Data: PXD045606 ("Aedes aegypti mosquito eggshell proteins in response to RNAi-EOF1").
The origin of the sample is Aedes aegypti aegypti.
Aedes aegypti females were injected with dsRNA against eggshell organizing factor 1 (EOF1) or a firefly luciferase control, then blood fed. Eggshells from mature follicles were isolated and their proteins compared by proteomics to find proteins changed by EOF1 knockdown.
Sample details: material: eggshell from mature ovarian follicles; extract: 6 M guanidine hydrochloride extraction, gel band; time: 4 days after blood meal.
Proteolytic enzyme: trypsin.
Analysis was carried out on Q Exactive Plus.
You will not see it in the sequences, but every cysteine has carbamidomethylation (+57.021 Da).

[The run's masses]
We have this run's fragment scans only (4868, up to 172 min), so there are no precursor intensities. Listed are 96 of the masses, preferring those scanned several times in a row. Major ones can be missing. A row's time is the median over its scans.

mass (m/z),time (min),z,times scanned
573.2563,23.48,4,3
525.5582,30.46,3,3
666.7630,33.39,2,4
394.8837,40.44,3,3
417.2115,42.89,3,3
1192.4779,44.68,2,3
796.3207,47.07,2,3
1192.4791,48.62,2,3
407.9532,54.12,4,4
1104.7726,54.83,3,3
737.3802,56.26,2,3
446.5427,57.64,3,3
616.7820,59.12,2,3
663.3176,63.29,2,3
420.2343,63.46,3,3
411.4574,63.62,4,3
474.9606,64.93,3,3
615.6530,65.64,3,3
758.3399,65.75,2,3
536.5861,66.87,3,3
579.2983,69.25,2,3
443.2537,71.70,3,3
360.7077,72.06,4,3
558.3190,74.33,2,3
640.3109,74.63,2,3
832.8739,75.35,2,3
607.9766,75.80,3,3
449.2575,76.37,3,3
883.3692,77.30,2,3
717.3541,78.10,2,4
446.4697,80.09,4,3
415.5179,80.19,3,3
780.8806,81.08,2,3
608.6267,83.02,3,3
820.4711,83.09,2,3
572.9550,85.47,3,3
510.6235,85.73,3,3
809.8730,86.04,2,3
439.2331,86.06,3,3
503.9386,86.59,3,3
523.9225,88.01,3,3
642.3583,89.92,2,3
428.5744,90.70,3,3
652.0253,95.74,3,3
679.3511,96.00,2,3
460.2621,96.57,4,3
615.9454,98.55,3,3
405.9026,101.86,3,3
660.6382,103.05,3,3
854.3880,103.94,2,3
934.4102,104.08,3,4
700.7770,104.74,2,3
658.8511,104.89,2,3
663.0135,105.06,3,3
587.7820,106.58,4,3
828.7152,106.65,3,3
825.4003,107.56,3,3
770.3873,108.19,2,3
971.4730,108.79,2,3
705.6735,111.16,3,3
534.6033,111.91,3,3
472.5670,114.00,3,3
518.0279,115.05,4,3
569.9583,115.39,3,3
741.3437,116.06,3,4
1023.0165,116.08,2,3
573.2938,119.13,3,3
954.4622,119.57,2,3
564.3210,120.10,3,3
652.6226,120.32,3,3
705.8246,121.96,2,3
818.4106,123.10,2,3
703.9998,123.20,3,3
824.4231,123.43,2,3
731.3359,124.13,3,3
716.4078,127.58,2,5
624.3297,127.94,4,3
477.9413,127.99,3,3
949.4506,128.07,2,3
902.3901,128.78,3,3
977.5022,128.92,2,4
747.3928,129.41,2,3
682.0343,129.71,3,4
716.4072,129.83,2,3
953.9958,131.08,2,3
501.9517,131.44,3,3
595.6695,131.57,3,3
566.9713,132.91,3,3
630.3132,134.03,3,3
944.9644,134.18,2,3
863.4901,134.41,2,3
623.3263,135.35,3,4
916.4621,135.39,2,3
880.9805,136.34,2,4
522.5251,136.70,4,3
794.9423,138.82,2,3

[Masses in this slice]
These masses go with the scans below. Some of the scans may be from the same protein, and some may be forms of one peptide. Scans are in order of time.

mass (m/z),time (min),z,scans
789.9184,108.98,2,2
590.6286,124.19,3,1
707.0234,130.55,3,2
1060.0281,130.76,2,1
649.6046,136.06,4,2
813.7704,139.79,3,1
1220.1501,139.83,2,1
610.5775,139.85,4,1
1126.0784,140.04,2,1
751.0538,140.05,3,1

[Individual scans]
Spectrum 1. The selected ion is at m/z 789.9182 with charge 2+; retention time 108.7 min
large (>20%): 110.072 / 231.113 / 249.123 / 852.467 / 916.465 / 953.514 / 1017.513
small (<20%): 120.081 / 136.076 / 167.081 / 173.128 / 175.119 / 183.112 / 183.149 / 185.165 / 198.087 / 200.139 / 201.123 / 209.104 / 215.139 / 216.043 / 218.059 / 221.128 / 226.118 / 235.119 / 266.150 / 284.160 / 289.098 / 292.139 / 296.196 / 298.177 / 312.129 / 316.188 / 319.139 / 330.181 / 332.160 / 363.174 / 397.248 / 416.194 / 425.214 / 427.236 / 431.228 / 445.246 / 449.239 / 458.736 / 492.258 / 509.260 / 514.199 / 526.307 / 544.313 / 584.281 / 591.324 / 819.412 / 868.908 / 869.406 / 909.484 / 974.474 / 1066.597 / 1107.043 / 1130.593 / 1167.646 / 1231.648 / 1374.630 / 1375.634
Putative IDs:
- FTVTLTPGM[Oxidation]NNIVR: 99%
Protein: AAEL013492-PA (PPO5, Q16IZ1)
Assignments:
- 120.081: imm(F)
- 175.119: y(1)+
- 221.128: a(2)+
- 231.113: b(2)-H2O+
- 249.123: b(2)+
- 298.177: int(TLT-H2O)
- 316.188: int(TLT)
- 330.181: b(3)-H2O+
- 431.228: b(4)-H2O+
- 449.239: b(4)+
- 458.736: y(8)++
- 509.260: y(9)++
- 544.313: b(5)-H2O+
- 819.412: y(7)+
- 852.467: y(8)-CH4SO+
- 916.465: y(8)+
- 953.514: y(9)-CH4SO+
- 1017.513: y(9)+
- 1066.597: y(10)-CH4SO+
- 1130.593: y(10)+
- 1167.646: y(11)-CH4SO+
- 1231.648: y(11)+

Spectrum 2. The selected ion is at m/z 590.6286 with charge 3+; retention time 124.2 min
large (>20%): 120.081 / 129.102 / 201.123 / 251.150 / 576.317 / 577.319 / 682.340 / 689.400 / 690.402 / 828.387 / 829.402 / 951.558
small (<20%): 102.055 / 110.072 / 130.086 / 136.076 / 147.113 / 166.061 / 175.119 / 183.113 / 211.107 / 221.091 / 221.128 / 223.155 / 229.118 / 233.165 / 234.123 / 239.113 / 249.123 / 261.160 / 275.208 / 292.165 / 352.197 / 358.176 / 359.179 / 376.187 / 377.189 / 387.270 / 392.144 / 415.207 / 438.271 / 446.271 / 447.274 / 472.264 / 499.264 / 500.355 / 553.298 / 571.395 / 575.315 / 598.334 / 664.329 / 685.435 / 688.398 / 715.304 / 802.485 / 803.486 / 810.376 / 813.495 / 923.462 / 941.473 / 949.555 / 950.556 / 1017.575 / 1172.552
Putative IDs:
- LHTFVDDLFEDYKK: 99%
Protein: AAEL013492-PA (PPO5, Q16IZ1)
Assignments:
- 102.055: imm(E)
- 110.072: imm(H)
- 120.081: imm(F)
- 129.102: y(1)-H2O+
- 130.086: y(1)-NH3+
- 136.076: imm(Y)
- 147.113: y(1)+
- 201.123: int(DL-CO)
- 221.128: int(TF-CO)
- 223.155: a(2)+
- 229.118: int(DL)
- 233.165: int(LF-CO)
- 239.113: int(HT)
- 249.123: int(TF)
- 251.150: b(2)+
- 261.160: int(LF)
- 275.208: y(2)+
- 292.165: int(YK)
- 352.197: b(3)+
- 376.187: int(DLF)
- 392.144: int(FED)
- 415.207: y(6)++
- 438.271: y(3)+
- 499.264: b(4)+
- 553.298: y(4)+
- 598.334: b(5)+
- 664.329: y(5)-H2O+
- 682.340: y(5)+
- 810.376: b(7)-H2O+
- 828.387: b(7)+
- 829.402: y(6)+
- 923.462: b(8)-H2O+
- 941.473: b(8)+
- 1172.552: y(9)+

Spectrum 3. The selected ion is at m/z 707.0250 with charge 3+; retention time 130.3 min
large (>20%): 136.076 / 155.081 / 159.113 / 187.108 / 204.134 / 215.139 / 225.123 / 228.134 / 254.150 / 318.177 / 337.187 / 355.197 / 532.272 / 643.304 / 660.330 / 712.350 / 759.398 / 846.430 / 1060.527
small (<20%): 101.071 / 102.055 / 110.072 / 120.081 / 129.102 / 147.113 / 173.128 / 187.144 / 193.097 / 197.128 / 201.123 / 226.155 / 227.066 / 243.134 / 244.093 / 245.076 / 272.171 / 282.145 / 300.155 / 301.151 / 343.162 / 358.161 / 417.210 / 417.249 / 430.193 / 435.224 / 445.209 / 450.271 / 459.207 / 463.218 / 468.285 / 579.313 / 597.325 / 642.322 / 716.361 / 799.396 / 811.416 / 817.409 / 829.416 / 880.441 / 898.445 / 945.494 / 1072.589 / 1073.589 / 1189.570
Putative IDs:
- ELGYPGVTIEDVSVQDVNGK: 99%
Protein: AAEL013492-PA (PPO5, Q16IZ1)
Assignments:
- 101.071: imm(Q)
- 102.055: a(1)+
- 129.102: y(1)-H2O+
- 136.076: imm(Y)
- 147.113: y(1)+
- 155.081: int(PG)
- 173.128: int(VT-CO)
- 187.108: y(2)-NH3+
- 201.123: int(VT)
- 204.134: y(2)+
- 215.139: a(2)+
- 225.123: b(2)-H2O+
- 227.066: int(ED-H2O)
- 228.134: int(VQ)
- 243.134: b(2)+
- 244.093: int(QD)
- 245.076: int(ED)
- 254.150: int(PGV)
- 282.145: b(3)-H2O+
- 300.155: b(3)+
- 301.151: y(3)-NH3+
- 318.177: y(3)+
- 343.162: int(VQD)
- 355.197: int(PGVT)
- 358.161: int(IED)
- 417.210: int(YPGV)
- 417.249: y(4)+
- 430.193: int(SVQD)
- 435.224: a(4)+
- 445.209: b(4)-H2O+
- 459.207: int(TIED)
- 463.218: b(4)+
- 532.272: y(5)+
- 597.325: int(PGVTIE)
- 642.322: y(6)-H2O+
- 643.304: y(6)-NH3+
- 660.330: y(6)+
- 716.361: b(7)+
- 759.398: y(7)+
- 799.396: b(8)-H2O+
- 817.409: b(8)+
- 846.430: y(8)+
- 945.494: y(9)+
- 1060.527: y(10)+
- 1189.570: y(11)+

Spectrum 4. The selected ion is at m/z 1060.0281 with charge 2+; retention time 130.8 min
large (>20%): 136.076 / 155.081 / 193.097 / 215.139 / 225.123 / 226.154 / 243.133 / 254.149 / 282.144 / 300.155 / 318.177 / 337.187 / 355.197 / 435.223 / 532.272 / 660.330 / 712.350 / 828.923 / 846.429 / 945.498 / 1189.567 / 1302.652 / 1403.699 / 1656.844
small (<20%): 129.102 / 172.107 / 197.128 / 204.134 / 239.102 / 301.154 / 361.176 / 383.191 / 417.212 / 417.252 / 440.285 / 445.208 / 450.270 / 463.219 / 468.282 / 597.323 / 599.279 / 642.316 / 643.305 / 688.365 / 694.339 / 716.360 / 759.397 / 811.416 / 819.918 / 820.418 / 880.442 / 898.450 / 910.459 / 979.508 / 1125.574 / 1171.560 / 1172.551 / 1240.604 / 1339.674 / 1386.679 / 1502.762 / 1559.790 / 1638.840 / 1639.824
Same neutral mass as scan 3, at another charge and at about the same time. The peaks in common include that scan's y(2)+, y(3)+, y(5)+, y(6)+, y(7)+, y(8)+, y(9)+ and y(11)+.
Putative IDs:
- ELGYPGVTIEDVSVQDVNGK: 99%
Protein: AAEL013492-PA (PPO5, Q16IZ1)
Assignments:
- 129.102: y(1)-H2O+
- 136.076: imm(Y)
- 155.081: int(PG)
- 204.134: y(2)+
- 215.139: a(2)+
- 225.123: b(2)-H2O+
- 243.133: b(2)+
- 254.149: int(PGV)
- 282.144: b(3)-H2O+
- 300.155: b(3)+
- 318.177: y(3)+
- 355.197: int(PGVT)
- 417.212: int(YPGV)
- 435.223: a(4)+
- 445.208: b(4)-H2O+
- 463.219: b(4)+
- 468.282: int(PGVTI)
- 532.272: y(5)+
- 597.323: int(PGVTIE)
- 599.279: b(6)-H2O+
- 642.316: y(6)-H2O+
- 643.305: y(6)-NH3+
- 660.330: y(6)+
- 688.365: a(7)+
- 716.360: b(7)+
- 759.397: y(7)+
- 819.918: y(16)-H2O++
- 820.418: y(16)-NH3++
- 828.923: y(16)++
- 846.429: y(8)+
- 910.459: y(17)++
- 945.498: y(9)+
- 1171.560: y(11)-H2O+
- 1172.551: y(11)-NH3+
- 1189.567: y(11)+
- 1302.652: y(12)+
- 1386.679: y(13)-NH3+
- 1403.699: y(13)+
- 1502.762: y(14)+
- 1559.790: y(15)+
- 1638.840: y(16)-H2O+
- 1639.824: y(16)-NH3+
- 1656.844: y(16)+

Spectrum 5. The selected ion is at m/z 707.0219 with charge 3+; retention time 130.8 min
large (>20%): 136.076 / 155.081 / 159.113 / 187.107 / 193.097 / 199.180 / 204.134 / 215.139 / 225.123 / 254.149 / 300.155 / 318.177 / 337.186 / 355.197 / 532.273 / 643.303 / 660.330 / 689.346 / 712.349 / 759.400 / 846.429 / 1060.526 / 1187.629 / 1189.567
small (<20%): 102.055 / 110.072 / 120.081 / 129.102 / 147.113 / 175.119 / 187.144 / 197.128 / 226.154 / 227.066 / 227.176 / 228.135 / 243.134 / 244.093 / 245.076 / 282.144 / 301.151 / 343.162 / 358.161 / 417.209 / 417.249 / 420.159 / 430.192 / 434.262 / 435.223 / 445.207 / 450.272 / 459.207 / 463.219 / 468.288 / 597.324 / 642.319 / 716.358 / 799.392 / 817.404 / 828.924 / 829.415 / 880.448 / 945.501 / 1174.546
Same neutral mass as scan 4, in a different charge state and at about the same time. The peaks in common include scan 4's y(3)+, y(5)+, y(6)+, y(7)+, y(8)+, y(9)+, y(11)+ and y(16)++.
Putative IDs:
- ELGYPGVTIEDVSVQDVNGK: 99%
Protein: AAEL013492-PA (PPO5, Q16IZ1)
Assignments:
- 102.055: a(1)+
- 129.102: y(1)-H2O+
- 136.076: imm(Y)
- 147.113: y(1)+
- 155.081: int(PG)
- 187.107: y(2)-NH3+
- 204.134: y(2)+
- 215.139: a(2)+
- 225.123: b(2)-H2O+
- 227.066: int(ED-H2O)
- 228.135: int(VQ)
- 243.134: b(2)+
- 244.093: int(QD)
- 245.076: int(ED)
- 254.149: int(PGV)
- 282.144: b(3)-H2O+
- 300.155: b(3)+
- 301.151: y(3)-NH3+
- 318.177: y(3)+
- 343.162: int(VQD)
- 355.197: int(PGVT)
- 358.161: int(IED)
- 417.249: y(4)+
- 430.192: int(SVQD)
- 435.223: a(4)+
- 445.207: b(4)-H2O+
- 459.207: int(TIED)
- 463.219: b(4)+
- 532.273: y(5)+
- 597.324: int(PGVTIE)
- 642.319: y(6)-H2O+
- 643.303: y(6)-NH3+
- 660.330: y(6)+
- 716.358: b(7)+
- 759.400: y(7)+
- 799.392: b(8)-H2O+
- 817.404: b(8)+
- 828.924: y(16)++
- 846.429: y(8)+
- 945.501: y(9)+
- 1060.526: y(10)+
- 1189.567: y(11)+

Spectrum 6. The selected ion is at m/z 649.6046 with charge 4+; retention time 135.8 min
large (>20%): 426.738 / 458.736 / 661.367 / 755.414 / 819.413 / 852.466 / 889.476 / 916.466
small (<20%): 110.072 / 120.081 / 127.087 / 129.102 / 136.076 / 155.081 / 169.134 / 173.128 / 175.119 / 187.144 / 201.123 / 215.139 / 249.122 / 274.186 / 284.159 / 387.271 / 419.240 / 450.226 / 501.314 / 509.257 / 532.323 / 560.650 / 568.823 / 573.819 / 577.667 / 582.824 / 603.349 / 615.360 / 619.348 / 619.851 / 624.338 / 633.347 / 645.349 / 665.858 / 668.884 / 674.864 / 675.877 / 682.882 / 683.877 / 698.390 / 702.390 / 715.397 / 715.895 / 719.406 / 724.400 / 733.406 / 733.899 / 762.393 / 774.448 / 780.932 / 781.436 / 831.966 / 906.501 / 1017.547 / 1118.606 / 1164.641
Compared with scan 1, the neutral mass is about 1016.57 Da heavier. Shared peaks include that scan's y(1)+, y(7)+, y(8)+, y(8)++ and y(9)++.
Putative IDs:
- RYVIELDKFTVTLTPGM[Oxidation]NNIVR: 99%
Protein: AAEL013492-PA (PPO5, Q16IZ1)
Assignments:
- 120.081: imm(F)
- 127.087: int(PG-CO)
- 136.076: imm(Y)
- 155.081: int(PG)
- 173.128: int(TV-CO)
- 175.119: y(1)+
- 187.144: int(TL-CO)
- 201.123: int(TV)
- 215.139: int(TL)
- 249.122: int(FT)
- 274.186: y(2)+
- 387.271: y(3)+
- 419.240: b(3)+
- 426.738: y(8)-CH4SO++
- 450.226: y(8)-NH3++
- 458.736: y(8)++
- 501.314: y(4)+
- 509.257: y(9)++
- 532.323: b(4)+
- 560.650: b(14)+++
- 573.819: b(9)-H2O++
- 582.824: b(9)++
- 615.360: y(5)+
- 624.338: b(10)-H2O++
- 633.347: b(10)++
- 645.349: p-NH3++++
- 661.367: b(5)+
- 665.858: y(12)++
- 682.882: b(11)++
- 698.390: y(6)-CH4SO+
- 724.400: b(12)-H2O++
- 733.406: b(12)++
- 755.414: y(7)-CH4SO+
- 762.393: y(6)+
- 774.448: b(6)+
- 781.436: b(13)-NH3++
- 819.413: y(7)+
- 852.466: y(8)-CH4SO+
- 889.476: b(7)+
- 916.466: y(8)+
- 1164.641: b(9)+

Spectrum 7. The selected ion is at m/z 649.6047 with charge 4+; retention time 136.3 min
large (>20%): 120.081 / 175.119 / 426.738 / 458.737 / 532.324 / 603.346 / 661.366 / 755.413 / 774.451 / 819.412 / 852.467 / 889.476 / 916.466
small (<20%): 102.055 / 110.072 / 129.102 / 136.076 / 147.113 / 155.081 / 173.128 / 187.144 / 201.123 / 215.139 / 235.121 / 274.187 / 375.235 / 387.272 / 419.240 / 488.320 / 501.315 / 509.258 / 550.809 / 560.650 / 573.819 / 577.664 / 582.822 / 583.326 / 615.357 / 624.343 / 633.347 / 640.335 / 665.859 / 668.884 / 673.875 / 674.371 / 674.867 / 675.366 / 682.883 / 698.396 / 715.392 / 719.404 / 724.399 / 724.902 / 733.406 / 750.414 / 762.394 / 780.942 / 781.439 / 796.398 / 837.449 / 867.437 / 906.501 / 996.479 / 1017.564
Same precursor as scan 6. The peaks in common include scan 6's y(4)+, y(5)+, y(6)+, y(7)+, y(8)+, y(8)++, y(9)++ and y(12)++.
Putative IDs:
- RYVIELDKFTVTLTPGM[Oxidation]NNIVR: 99%
Protein: AAEL013492-PA (PPO5, Q16IZ1)
Assignments:
- 102.055: imm(E)
- 120.081: imm(F)
- 136.076: imm(Y)
- 155.081: int(PG)
- 173.128: int(TV-CO)
- 175.119: y(1)+
- 187.144: int(TL-CO)
- 201.123: int(TV)
- 215.139: int(TL)
- 274.187: y(2)+
- 387.272: y(3)+
- 419.240: b(3)+
- 426.738: y(8)-CH4SO++
- 458.737: y(8)++
- 501.315: y(4)+
- 509.258: y(9)++
- 532.324: b(4)+
- 560.650: b(14)+++
- 573.819: b(9)-H2O++
- 582.822: b(9)++
- 583.326: b(9)++ isotope
- 615.357: y(5)+
- 624.343: b(10)-H2O++
- 633.347: b(10)++
- 661.366: b(5)+
- 665.859: y(12)++
- 673.875: b(11)-H2O++
- 674.371: b(11)-NH3++
- 682.883: b(11)++
- 698.396: y(6)-CH4SO+
- 724.399: b(12)-H2O++
- 724.902: b(12)-H2O++ isotope
- 733.406: b(12)++
- 755.413: y(7)-CH4SO+
- 762.394: y(6)+
- 774.451: b(6)+
- 780.942: b(13)-H2O++
- 781.439: b(13)-NH3++
- 819.412: y(7)+
- 852.467: y(8)-CH4SO+
- 889.476: b(7)+
- 916.466: y(8)+
- 1017.564: b(8)+

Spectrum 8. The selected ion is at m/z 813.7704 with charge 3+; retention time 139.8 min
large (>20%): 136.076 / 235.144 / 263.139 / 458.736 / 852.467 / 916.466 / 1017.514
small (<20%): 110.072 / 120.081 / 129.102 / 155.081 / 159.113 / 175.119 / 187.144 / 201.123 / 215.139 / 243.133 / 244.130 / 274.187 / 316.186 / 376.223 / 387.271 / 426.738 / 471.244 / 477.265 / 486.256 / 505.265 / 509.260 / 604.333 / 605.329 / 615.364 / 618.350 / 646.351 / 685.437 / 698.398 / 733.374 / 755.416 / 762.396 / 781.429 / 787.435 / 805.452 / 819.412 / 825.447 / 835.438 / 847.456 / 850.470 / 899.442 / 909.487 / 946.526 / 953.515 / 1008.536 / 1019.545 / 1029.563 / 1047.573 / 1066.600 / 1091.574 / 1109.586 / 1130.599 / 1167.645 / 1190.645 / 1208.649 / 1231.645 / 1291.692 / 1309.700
Relative to scan 6, the neutral mass is about 156.10 Da lighter. Recurring here: scan 6's y(1)+, y(2)+, y(3)+, y(6)+, y(7)+, y(8)+, y(8)++ and y(9)++. Moved by the same mass: that scan's b(3)+ to 263.139 (b(2)+ here), b(4)+ to 376.223 (b(3)+ here), b(5)+ to 505.265 (b(4)+ here), b(6)+ to 618.350 (b(5)+ here), b(7)+ to 733.374 (b(6)+ here).
Putative IDs:
- YVIELDKFTVTLTPGM[Oxidation]NNIVR: 99%
Protein: AAEL013492-PA (PPO5, Q16IZ1)
Assignments:
- 120.081: imm(F)
- 136.076: imm(Y)
- 155.081: int(PG)
- 175.119: y(1)+
- 187.144: int(TL-CO)
- 201.123: int(TV)
- 215.139: int(TL)
- 235.144: a(2)+
- 243.133: int(IE)
- 244.130: int(DK)
- 263.139: b(2)+
- 274.187: y(2)+
- 316.186: int(TLT)
- 376.223: b(3)+
- 387.271: y(3)+
- 426.738: y(8)-CH4SO++
- 458.736: y(8)++
- 471.244: int(IELD)
- 486.256: int(ELDK)
- 505.265: b(4)+
- 509.260: y(9)++
- 618.350: b(5)+
- 646.351: b(11)-H2O++
- 698.398: y(6)-CH4SO+
- 733.374: b(6)+
- 755.416: y(7)-CH4SO+
- 762.396: y(6)+
- 819.412: y(7)+
- 852.467: y(8)-CH4SO+
- 899.442: y(8)-NH3+
- 916.466: y(8)+
- 953.515: y(9)-CH4SO+
- 1008.536: b(8)+
- 1017.514: y(9)+
- 1066.600: y(10)-CH4SO+
- 1091.574: b(9)-H2O+
- 1109.586: b(9)+
- 1130.599: y(10)+
- 1167.645: y(11)-CH4SO+
- 1190.645: b(10)-H2O+
- 1208.649: b(10)+
- 1231.645: y(11)+
- 1291.692: b(11)-H2O+
- 1309.700: b(11)+

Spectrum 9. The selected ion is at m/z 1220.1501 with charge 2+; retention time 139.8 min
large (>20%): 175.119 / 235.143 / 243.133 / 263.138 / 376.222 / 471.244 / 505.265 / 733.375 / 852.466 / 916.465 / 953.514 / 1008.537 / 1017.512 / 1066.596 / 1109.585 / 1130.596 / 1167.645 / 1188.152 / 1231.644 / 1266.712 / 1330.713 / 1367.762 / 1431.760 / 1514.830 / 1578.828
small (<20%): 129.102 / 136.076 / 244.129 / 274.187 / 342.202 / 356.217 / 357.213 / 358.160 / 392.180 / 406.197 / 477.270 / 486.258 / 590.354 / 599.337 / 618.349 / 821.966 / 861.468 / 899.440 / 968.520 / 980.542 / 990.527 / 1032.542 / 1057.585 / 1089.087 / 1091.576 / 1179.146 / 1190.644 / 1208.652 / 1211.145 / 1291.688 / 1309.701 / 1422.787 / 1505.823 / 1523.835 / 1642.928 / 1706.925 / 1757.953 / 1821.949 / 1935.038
The same neutral mass as scan 8, in a different charge state and at about the same time. Shared peaks include that scan's b(10)+, b(11)+, y(1)+, y(2)+, y(8)+, y(9)+, y(10)+ and y(11)+.
Putative IDs:
- YVIELDKFTVTLTPGM[Oxidation]NNIVR: 98%
Protein: AAEL013492-PA (PPO5, Q16IZ1)
Assignments:
- 136.076: imm(Y)
- 175.119: y(1)+
- 235.143: a(2)+
- 243.133: int(IE)
- 244.129: int(DK)
- 263.138: b(2)+
- 274.187: y(2)+
- 342.202: int(VIE)
- 356.217: int(IEL)
- 357.213: int(LDK)
- 358.160: int(ELD)
- 376.222: b(3)+
- 471.244: int(IELD)
- 477.270: a(4)+
- 486.258: int(ELDK)
- 505.265: b(4)+
- 590.354: a(5)+
- 618.349: b(5)+
- 733.375: b(6)+
- 852.466: y(8)-CH4SO+
- 861.468: b(7)+
- 899.440: y(8)-NH3+
- 916.465: y(8)+
- 953.514: y(9)-CH4SO+
- 980.542: a(8)+
- 990.527: b(8)-H2O+
- 1008.537: b(8)+
- 1017.512: y(9)+
- 1032.542: y(18)++
- 1066.596: y(10)-CH4SO+
- 1089.087: y(19)++
- 1091.576: b(9)-H2O+
- 1109.585: b(9)+
- 1130.596: y(10)+
- 1167.645: y(11)-CH4SO+
- 1188.152: p-CH4SO++
- 1190.644: b(10)-H2O+
- 1208.652: b(10)+
- 1211.145: p-H2O++
- 1231.644: y(11)+
- 1266.712: y(12)-CH4SO+
- 1291.688: b(11)-H2O+
- 1309.701: b(11)+
- 1330.713: y(12)+
- 1367.762: y(13)-CH4SO+
- 1422.787: b(12)+
- 1431.760: y(13)+
- 1505.823: b(13)-H2O+
- 1514.830: y(14)-CH4SO+
- 1523.835: b(13)+
- 1578.828: y(14)+
- 1642.928: y(15)-CH4SO+
- 1706.925: y(15)+
- 1757.953: y(16)-CH4SO+
- 1821.949: y(16)+
- 1935.038: y(17)+

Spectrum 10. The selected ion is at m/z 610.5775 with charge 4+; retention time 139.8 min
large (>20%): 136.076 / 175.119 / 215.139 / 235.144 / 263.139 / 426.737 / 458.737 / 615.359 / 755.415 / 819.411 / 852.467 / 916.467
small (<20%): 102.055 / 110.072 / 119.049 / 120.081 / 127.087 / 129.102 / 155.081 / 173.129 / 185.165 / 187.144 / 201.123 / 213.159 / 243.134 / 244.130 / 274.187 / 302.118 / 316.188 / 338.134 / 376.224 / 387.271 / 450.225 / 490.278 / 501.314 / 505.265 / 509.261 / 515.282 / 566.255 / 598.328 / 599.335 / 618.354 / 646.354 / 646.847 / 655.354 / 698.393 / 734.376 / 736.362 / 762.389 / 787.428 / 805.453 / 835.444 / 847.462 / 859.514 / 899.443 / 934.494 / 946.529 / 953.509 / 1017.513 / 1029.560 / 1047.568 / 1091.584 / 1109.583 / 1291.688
Same neutral mass as scan 9, in a different charge state and at about the same time. Recurring here: that scan's b(3)+, b(4)+, b(5)+, b(9)+, y(1)+, y(2)+, y(8)+ and y(9)+.
Putative IDs:
- YVIELDKFTVTLTPGM[Oxidation]NNIVR: 99%
Protein: AAEL013492-PA (PPO5, Q16IZ1)
Assignments:
- 102.055: imm(E)
- 120.081: imm(F)
- 127.087: int(PG-CO)
- 136.076: imm(Y)
- 155.081: int(PG)
- 173.129: int(TV-CO)
- 175.119: y(1)+
- 185.165: int(VI-CO)
- 187.144: int(TL-CO)
- 201.123: int(TV)
- 213.159: int(VI)
- 215.139: int(TL)
- 235.144: a(2)+
- 243.134: int(IE)
- 244.130: int(DK)
- 263.139: b(2)+
- 274.187: y(2)+
- 302.118: int(PGM[Oxidation])
- 316.188: int(TLT)
- 376.224: b(3)+
- 387.271: y(3)+
- 426.737: y(8)-CH4SO++
- 450.225: y(8)-NH3++
- 458.737: y(8)++
- 501.314: y(4)+
- 505.265: b(4)+
- 509.261: y(9)++
- 598.328: y(5)-NH3+
- 615.359: y(5)+
- 618.354: b(5)+
- 646.354: b(11)-H2O++
- 646.847: b(11)-NH3++
- 655.354: b(11)++
- 698.393: y(6)-CH4SO+
- 755.415: y(7)-CH4SO+
- 762.389: y(6)+
- 819.411: y(7)+
- 852.467: y(8)-CH4SO+
- 899.443: y(8)-NH3+
- 916.467: y(8)+
- 953.509: y(9)-CH4SO+
- 1017.513: y(9)+
- 1091.584: b(9)-H2O+
- 1109.583: b(9)+
- 1291.688: b(11)-H2O+

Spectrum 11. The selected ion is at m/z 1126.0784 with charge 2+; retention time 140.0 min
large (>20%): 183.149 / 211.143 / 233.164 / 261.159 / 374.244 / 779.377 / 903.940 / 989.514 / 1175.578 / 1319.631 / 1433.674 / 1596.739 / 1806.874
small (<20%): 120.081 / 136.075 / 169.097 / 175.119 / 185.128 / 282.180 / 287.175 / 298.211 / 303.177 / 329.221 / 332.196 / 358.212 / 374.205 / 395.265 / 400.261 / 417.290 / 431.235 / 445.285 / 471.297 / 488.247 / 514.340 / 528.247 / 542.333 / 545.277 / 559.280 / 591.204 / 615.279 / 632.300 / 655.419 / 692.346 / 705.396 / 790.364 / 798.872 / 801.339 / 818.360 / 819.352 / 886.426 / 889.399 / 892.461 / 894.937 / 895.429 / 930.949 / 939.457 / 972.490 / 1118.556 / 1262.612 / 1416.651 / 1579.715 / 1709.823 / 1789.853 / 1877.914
Putative IDs:
- IFLAPIYNGSGEPLSFNQQR: 99%
Protein: AAEL013492-PA (PPO5, Q16IZ1)
Assignments:
- 120.081: imm(F)
- 136.075: imm(Y)
- 169.097: int(AP)
- 175.119: y(1)+
- 183.149: int(PI-CO)
- 185.128: int(LA)
- 211.143: int(PI)
- 233.164: a(2)+
- 261.159: b(2)+
- 282.180: int(LAP)
- 303.177: y(2)+
- 332.196: int(FLA)
- 374.205: int(PIY)
- 374.244: b(3)+
- 395.265: int(LAPI)
- 431.235: y(3)+
- 445.285: b(4)+
- 488.247: int(PIYN)
- 514.340: a(5)+
- 528.247: y(4)-NH3+
- 542.333: b(5)+
- 545.277: y(4)+
- 632.300: int(PIYNGS)
- 655.419: b(6)+
- 692.346: y(5)+
- 779.377: y(6)+
- 790.364: y(14)-NH3++
- 798.872: y(14)++
- 892.461: y(7)+
- 894.937: y(16)-H2O++
- 895.429: y(16)-NH3++
- 903.940: y(16)++
- 930.949: y(17)-NH3++
- 939.457: y(17)++
- 972.490: y(8)-NH3+
- 989.514: y(8)+
- 1118.556: y(9)+
- 1175.578: y(10)+
- 1262.612: y(11)+
- 1319.631: y(12)+
- 1416.651: y(13)-NH3+
- 1433.674: y(13)+
- 1579.715: y(14)-NH3+
- 1596.739: y(14)+
- 1709.823: y(15)+
- 1789.853: y(16)-NH3+
- 1806.874: y(16)+
- 1877.914: y(17)+

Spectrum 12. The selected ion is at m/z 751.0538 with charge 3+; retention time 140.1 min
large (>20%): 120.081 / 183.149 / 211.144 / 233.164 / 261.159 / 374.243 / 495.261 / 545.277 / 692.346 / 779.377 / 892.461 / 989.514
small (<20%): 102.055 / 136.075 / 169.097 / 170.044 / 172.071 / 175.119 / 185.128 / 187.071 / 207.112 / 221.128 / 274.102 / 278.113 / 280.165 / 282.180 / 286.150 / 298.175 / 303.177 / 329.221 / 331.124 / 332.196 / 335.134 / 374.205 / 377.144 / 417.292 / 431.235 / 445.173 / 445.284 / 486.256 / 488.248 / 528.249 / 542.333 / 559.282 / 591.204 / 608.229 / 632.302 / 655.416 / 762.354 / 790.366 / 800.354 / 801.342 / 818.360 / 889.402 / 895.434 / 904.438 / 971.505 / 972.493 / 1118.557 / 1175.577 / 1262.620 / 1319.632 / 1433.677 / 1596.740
The same neutral mass as scan 11, at another charge and at about the same time. The peaks in common include that scan's y(6)+, y(7)+, y(8)+, y(9)+, y(10)+, y(12)+, y(13)+ and y(14)+.
Putative IDs:
- IFLAPIYNGSGEPLSFNQQR: 99%
Protein: AAEL013492-PA (PPO5, Q16IZ1)
Assignments:
- 102.055: imm(E)
- 120.081: imm(F)
- 136.075: imm(Y)
- 169.097: int(AP)
- 172.071: int(NG)
- 175.119: y(1)+
- 183.149: int(PI-CO)
- 185.128: int(LA)
- 187.071: int(GE)
- 211.144: int(PI)
- 233.164: a(2)+
- 261.159: b(2)+
- 274.102: int(SGE)
- 278.113: int(YN)
- 280.165: int(PLS-H2O)
- 282.180: int(LAP)
- 286.150: y(2)-NH3+
- 298.175: int(PLS)
- 303.177: y(2)+
- 331.124: int(GSGE)
- 332.196: int(FLA)
- 335.134: int(YNG)
- 374.205: int(PIY)
- 374.243: b(3)+
- 431.235: y(3)+
- 445.284: b(4)+
- 486.256: y(8)-H2O++
- 488.248: int(PIYN)
- 495.261: y(8)++
- 528.249: y(4)-NH3+
- 542.333: b(5)+
- 545.277: y(4)+
- 559.282: int(PLSFN)
- 632.302: int(PIYNGS)
- 655.416: b(6)+
- 692.346: y(5)+
- 762.354: y(6)-NH3+
- 779.377: y(6)+
- 790.366: y(14)-NH3++
- 892.461: y(7)+
- 895.434: y(16)-NH3++
- 971.505: y(8)-H2O+
- 972.493: y(8)-NH3+
- 989.514: y(8)+
- 1118.557: y(9)+
- 1175.577: y(10)+
- 1319.632: y(12)+
- 1433.677: y(13)+
- 1596.740: y(14)+

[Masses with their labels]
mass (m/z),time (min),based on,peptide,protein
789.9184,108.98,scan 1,FTVTLTPGM[Oxidation]NNIVR,PPO5
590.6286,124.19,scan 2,LHTFVDDLFEDYKK,PPO5
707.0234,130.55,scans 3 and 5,ELGYPGVTIEDVSVQDVNGK,PPO5
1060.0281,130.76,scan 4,ELGYPGVTIEDVSVQDVNGK,PPO5
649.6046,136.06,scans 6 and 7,RYVIELDKFTVTLTPGM[Oxidation]NNIVR,PPO5
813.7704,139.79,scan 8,YVIELDKFTVTLTPGM[Oxidation]NNIVR,PPO5
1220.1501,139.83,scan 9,YVIELDKFTVTLTPGM[Oxidation]NNIVR,PPO5
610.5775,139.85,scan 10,YVIELDKFTVTLTPGM[Oxidation]NNIVR,PPO5
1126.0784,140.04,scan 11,IFLAPIYNGSGEPLSFNQQR,PPO5
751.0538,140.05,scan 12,IFLAPIYNGSGEPLSFNQQR,PPO5

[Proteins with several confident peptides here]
- Scans 1, 2, 3, 4, 5, 6, 7, 8, 9, 10, 11 and 12: 6 peptides of AAEL013492-PA (PPO5, Q16IZ1). These scans cover residues 404-417, 426-445 and 506-547 of its 685 residues.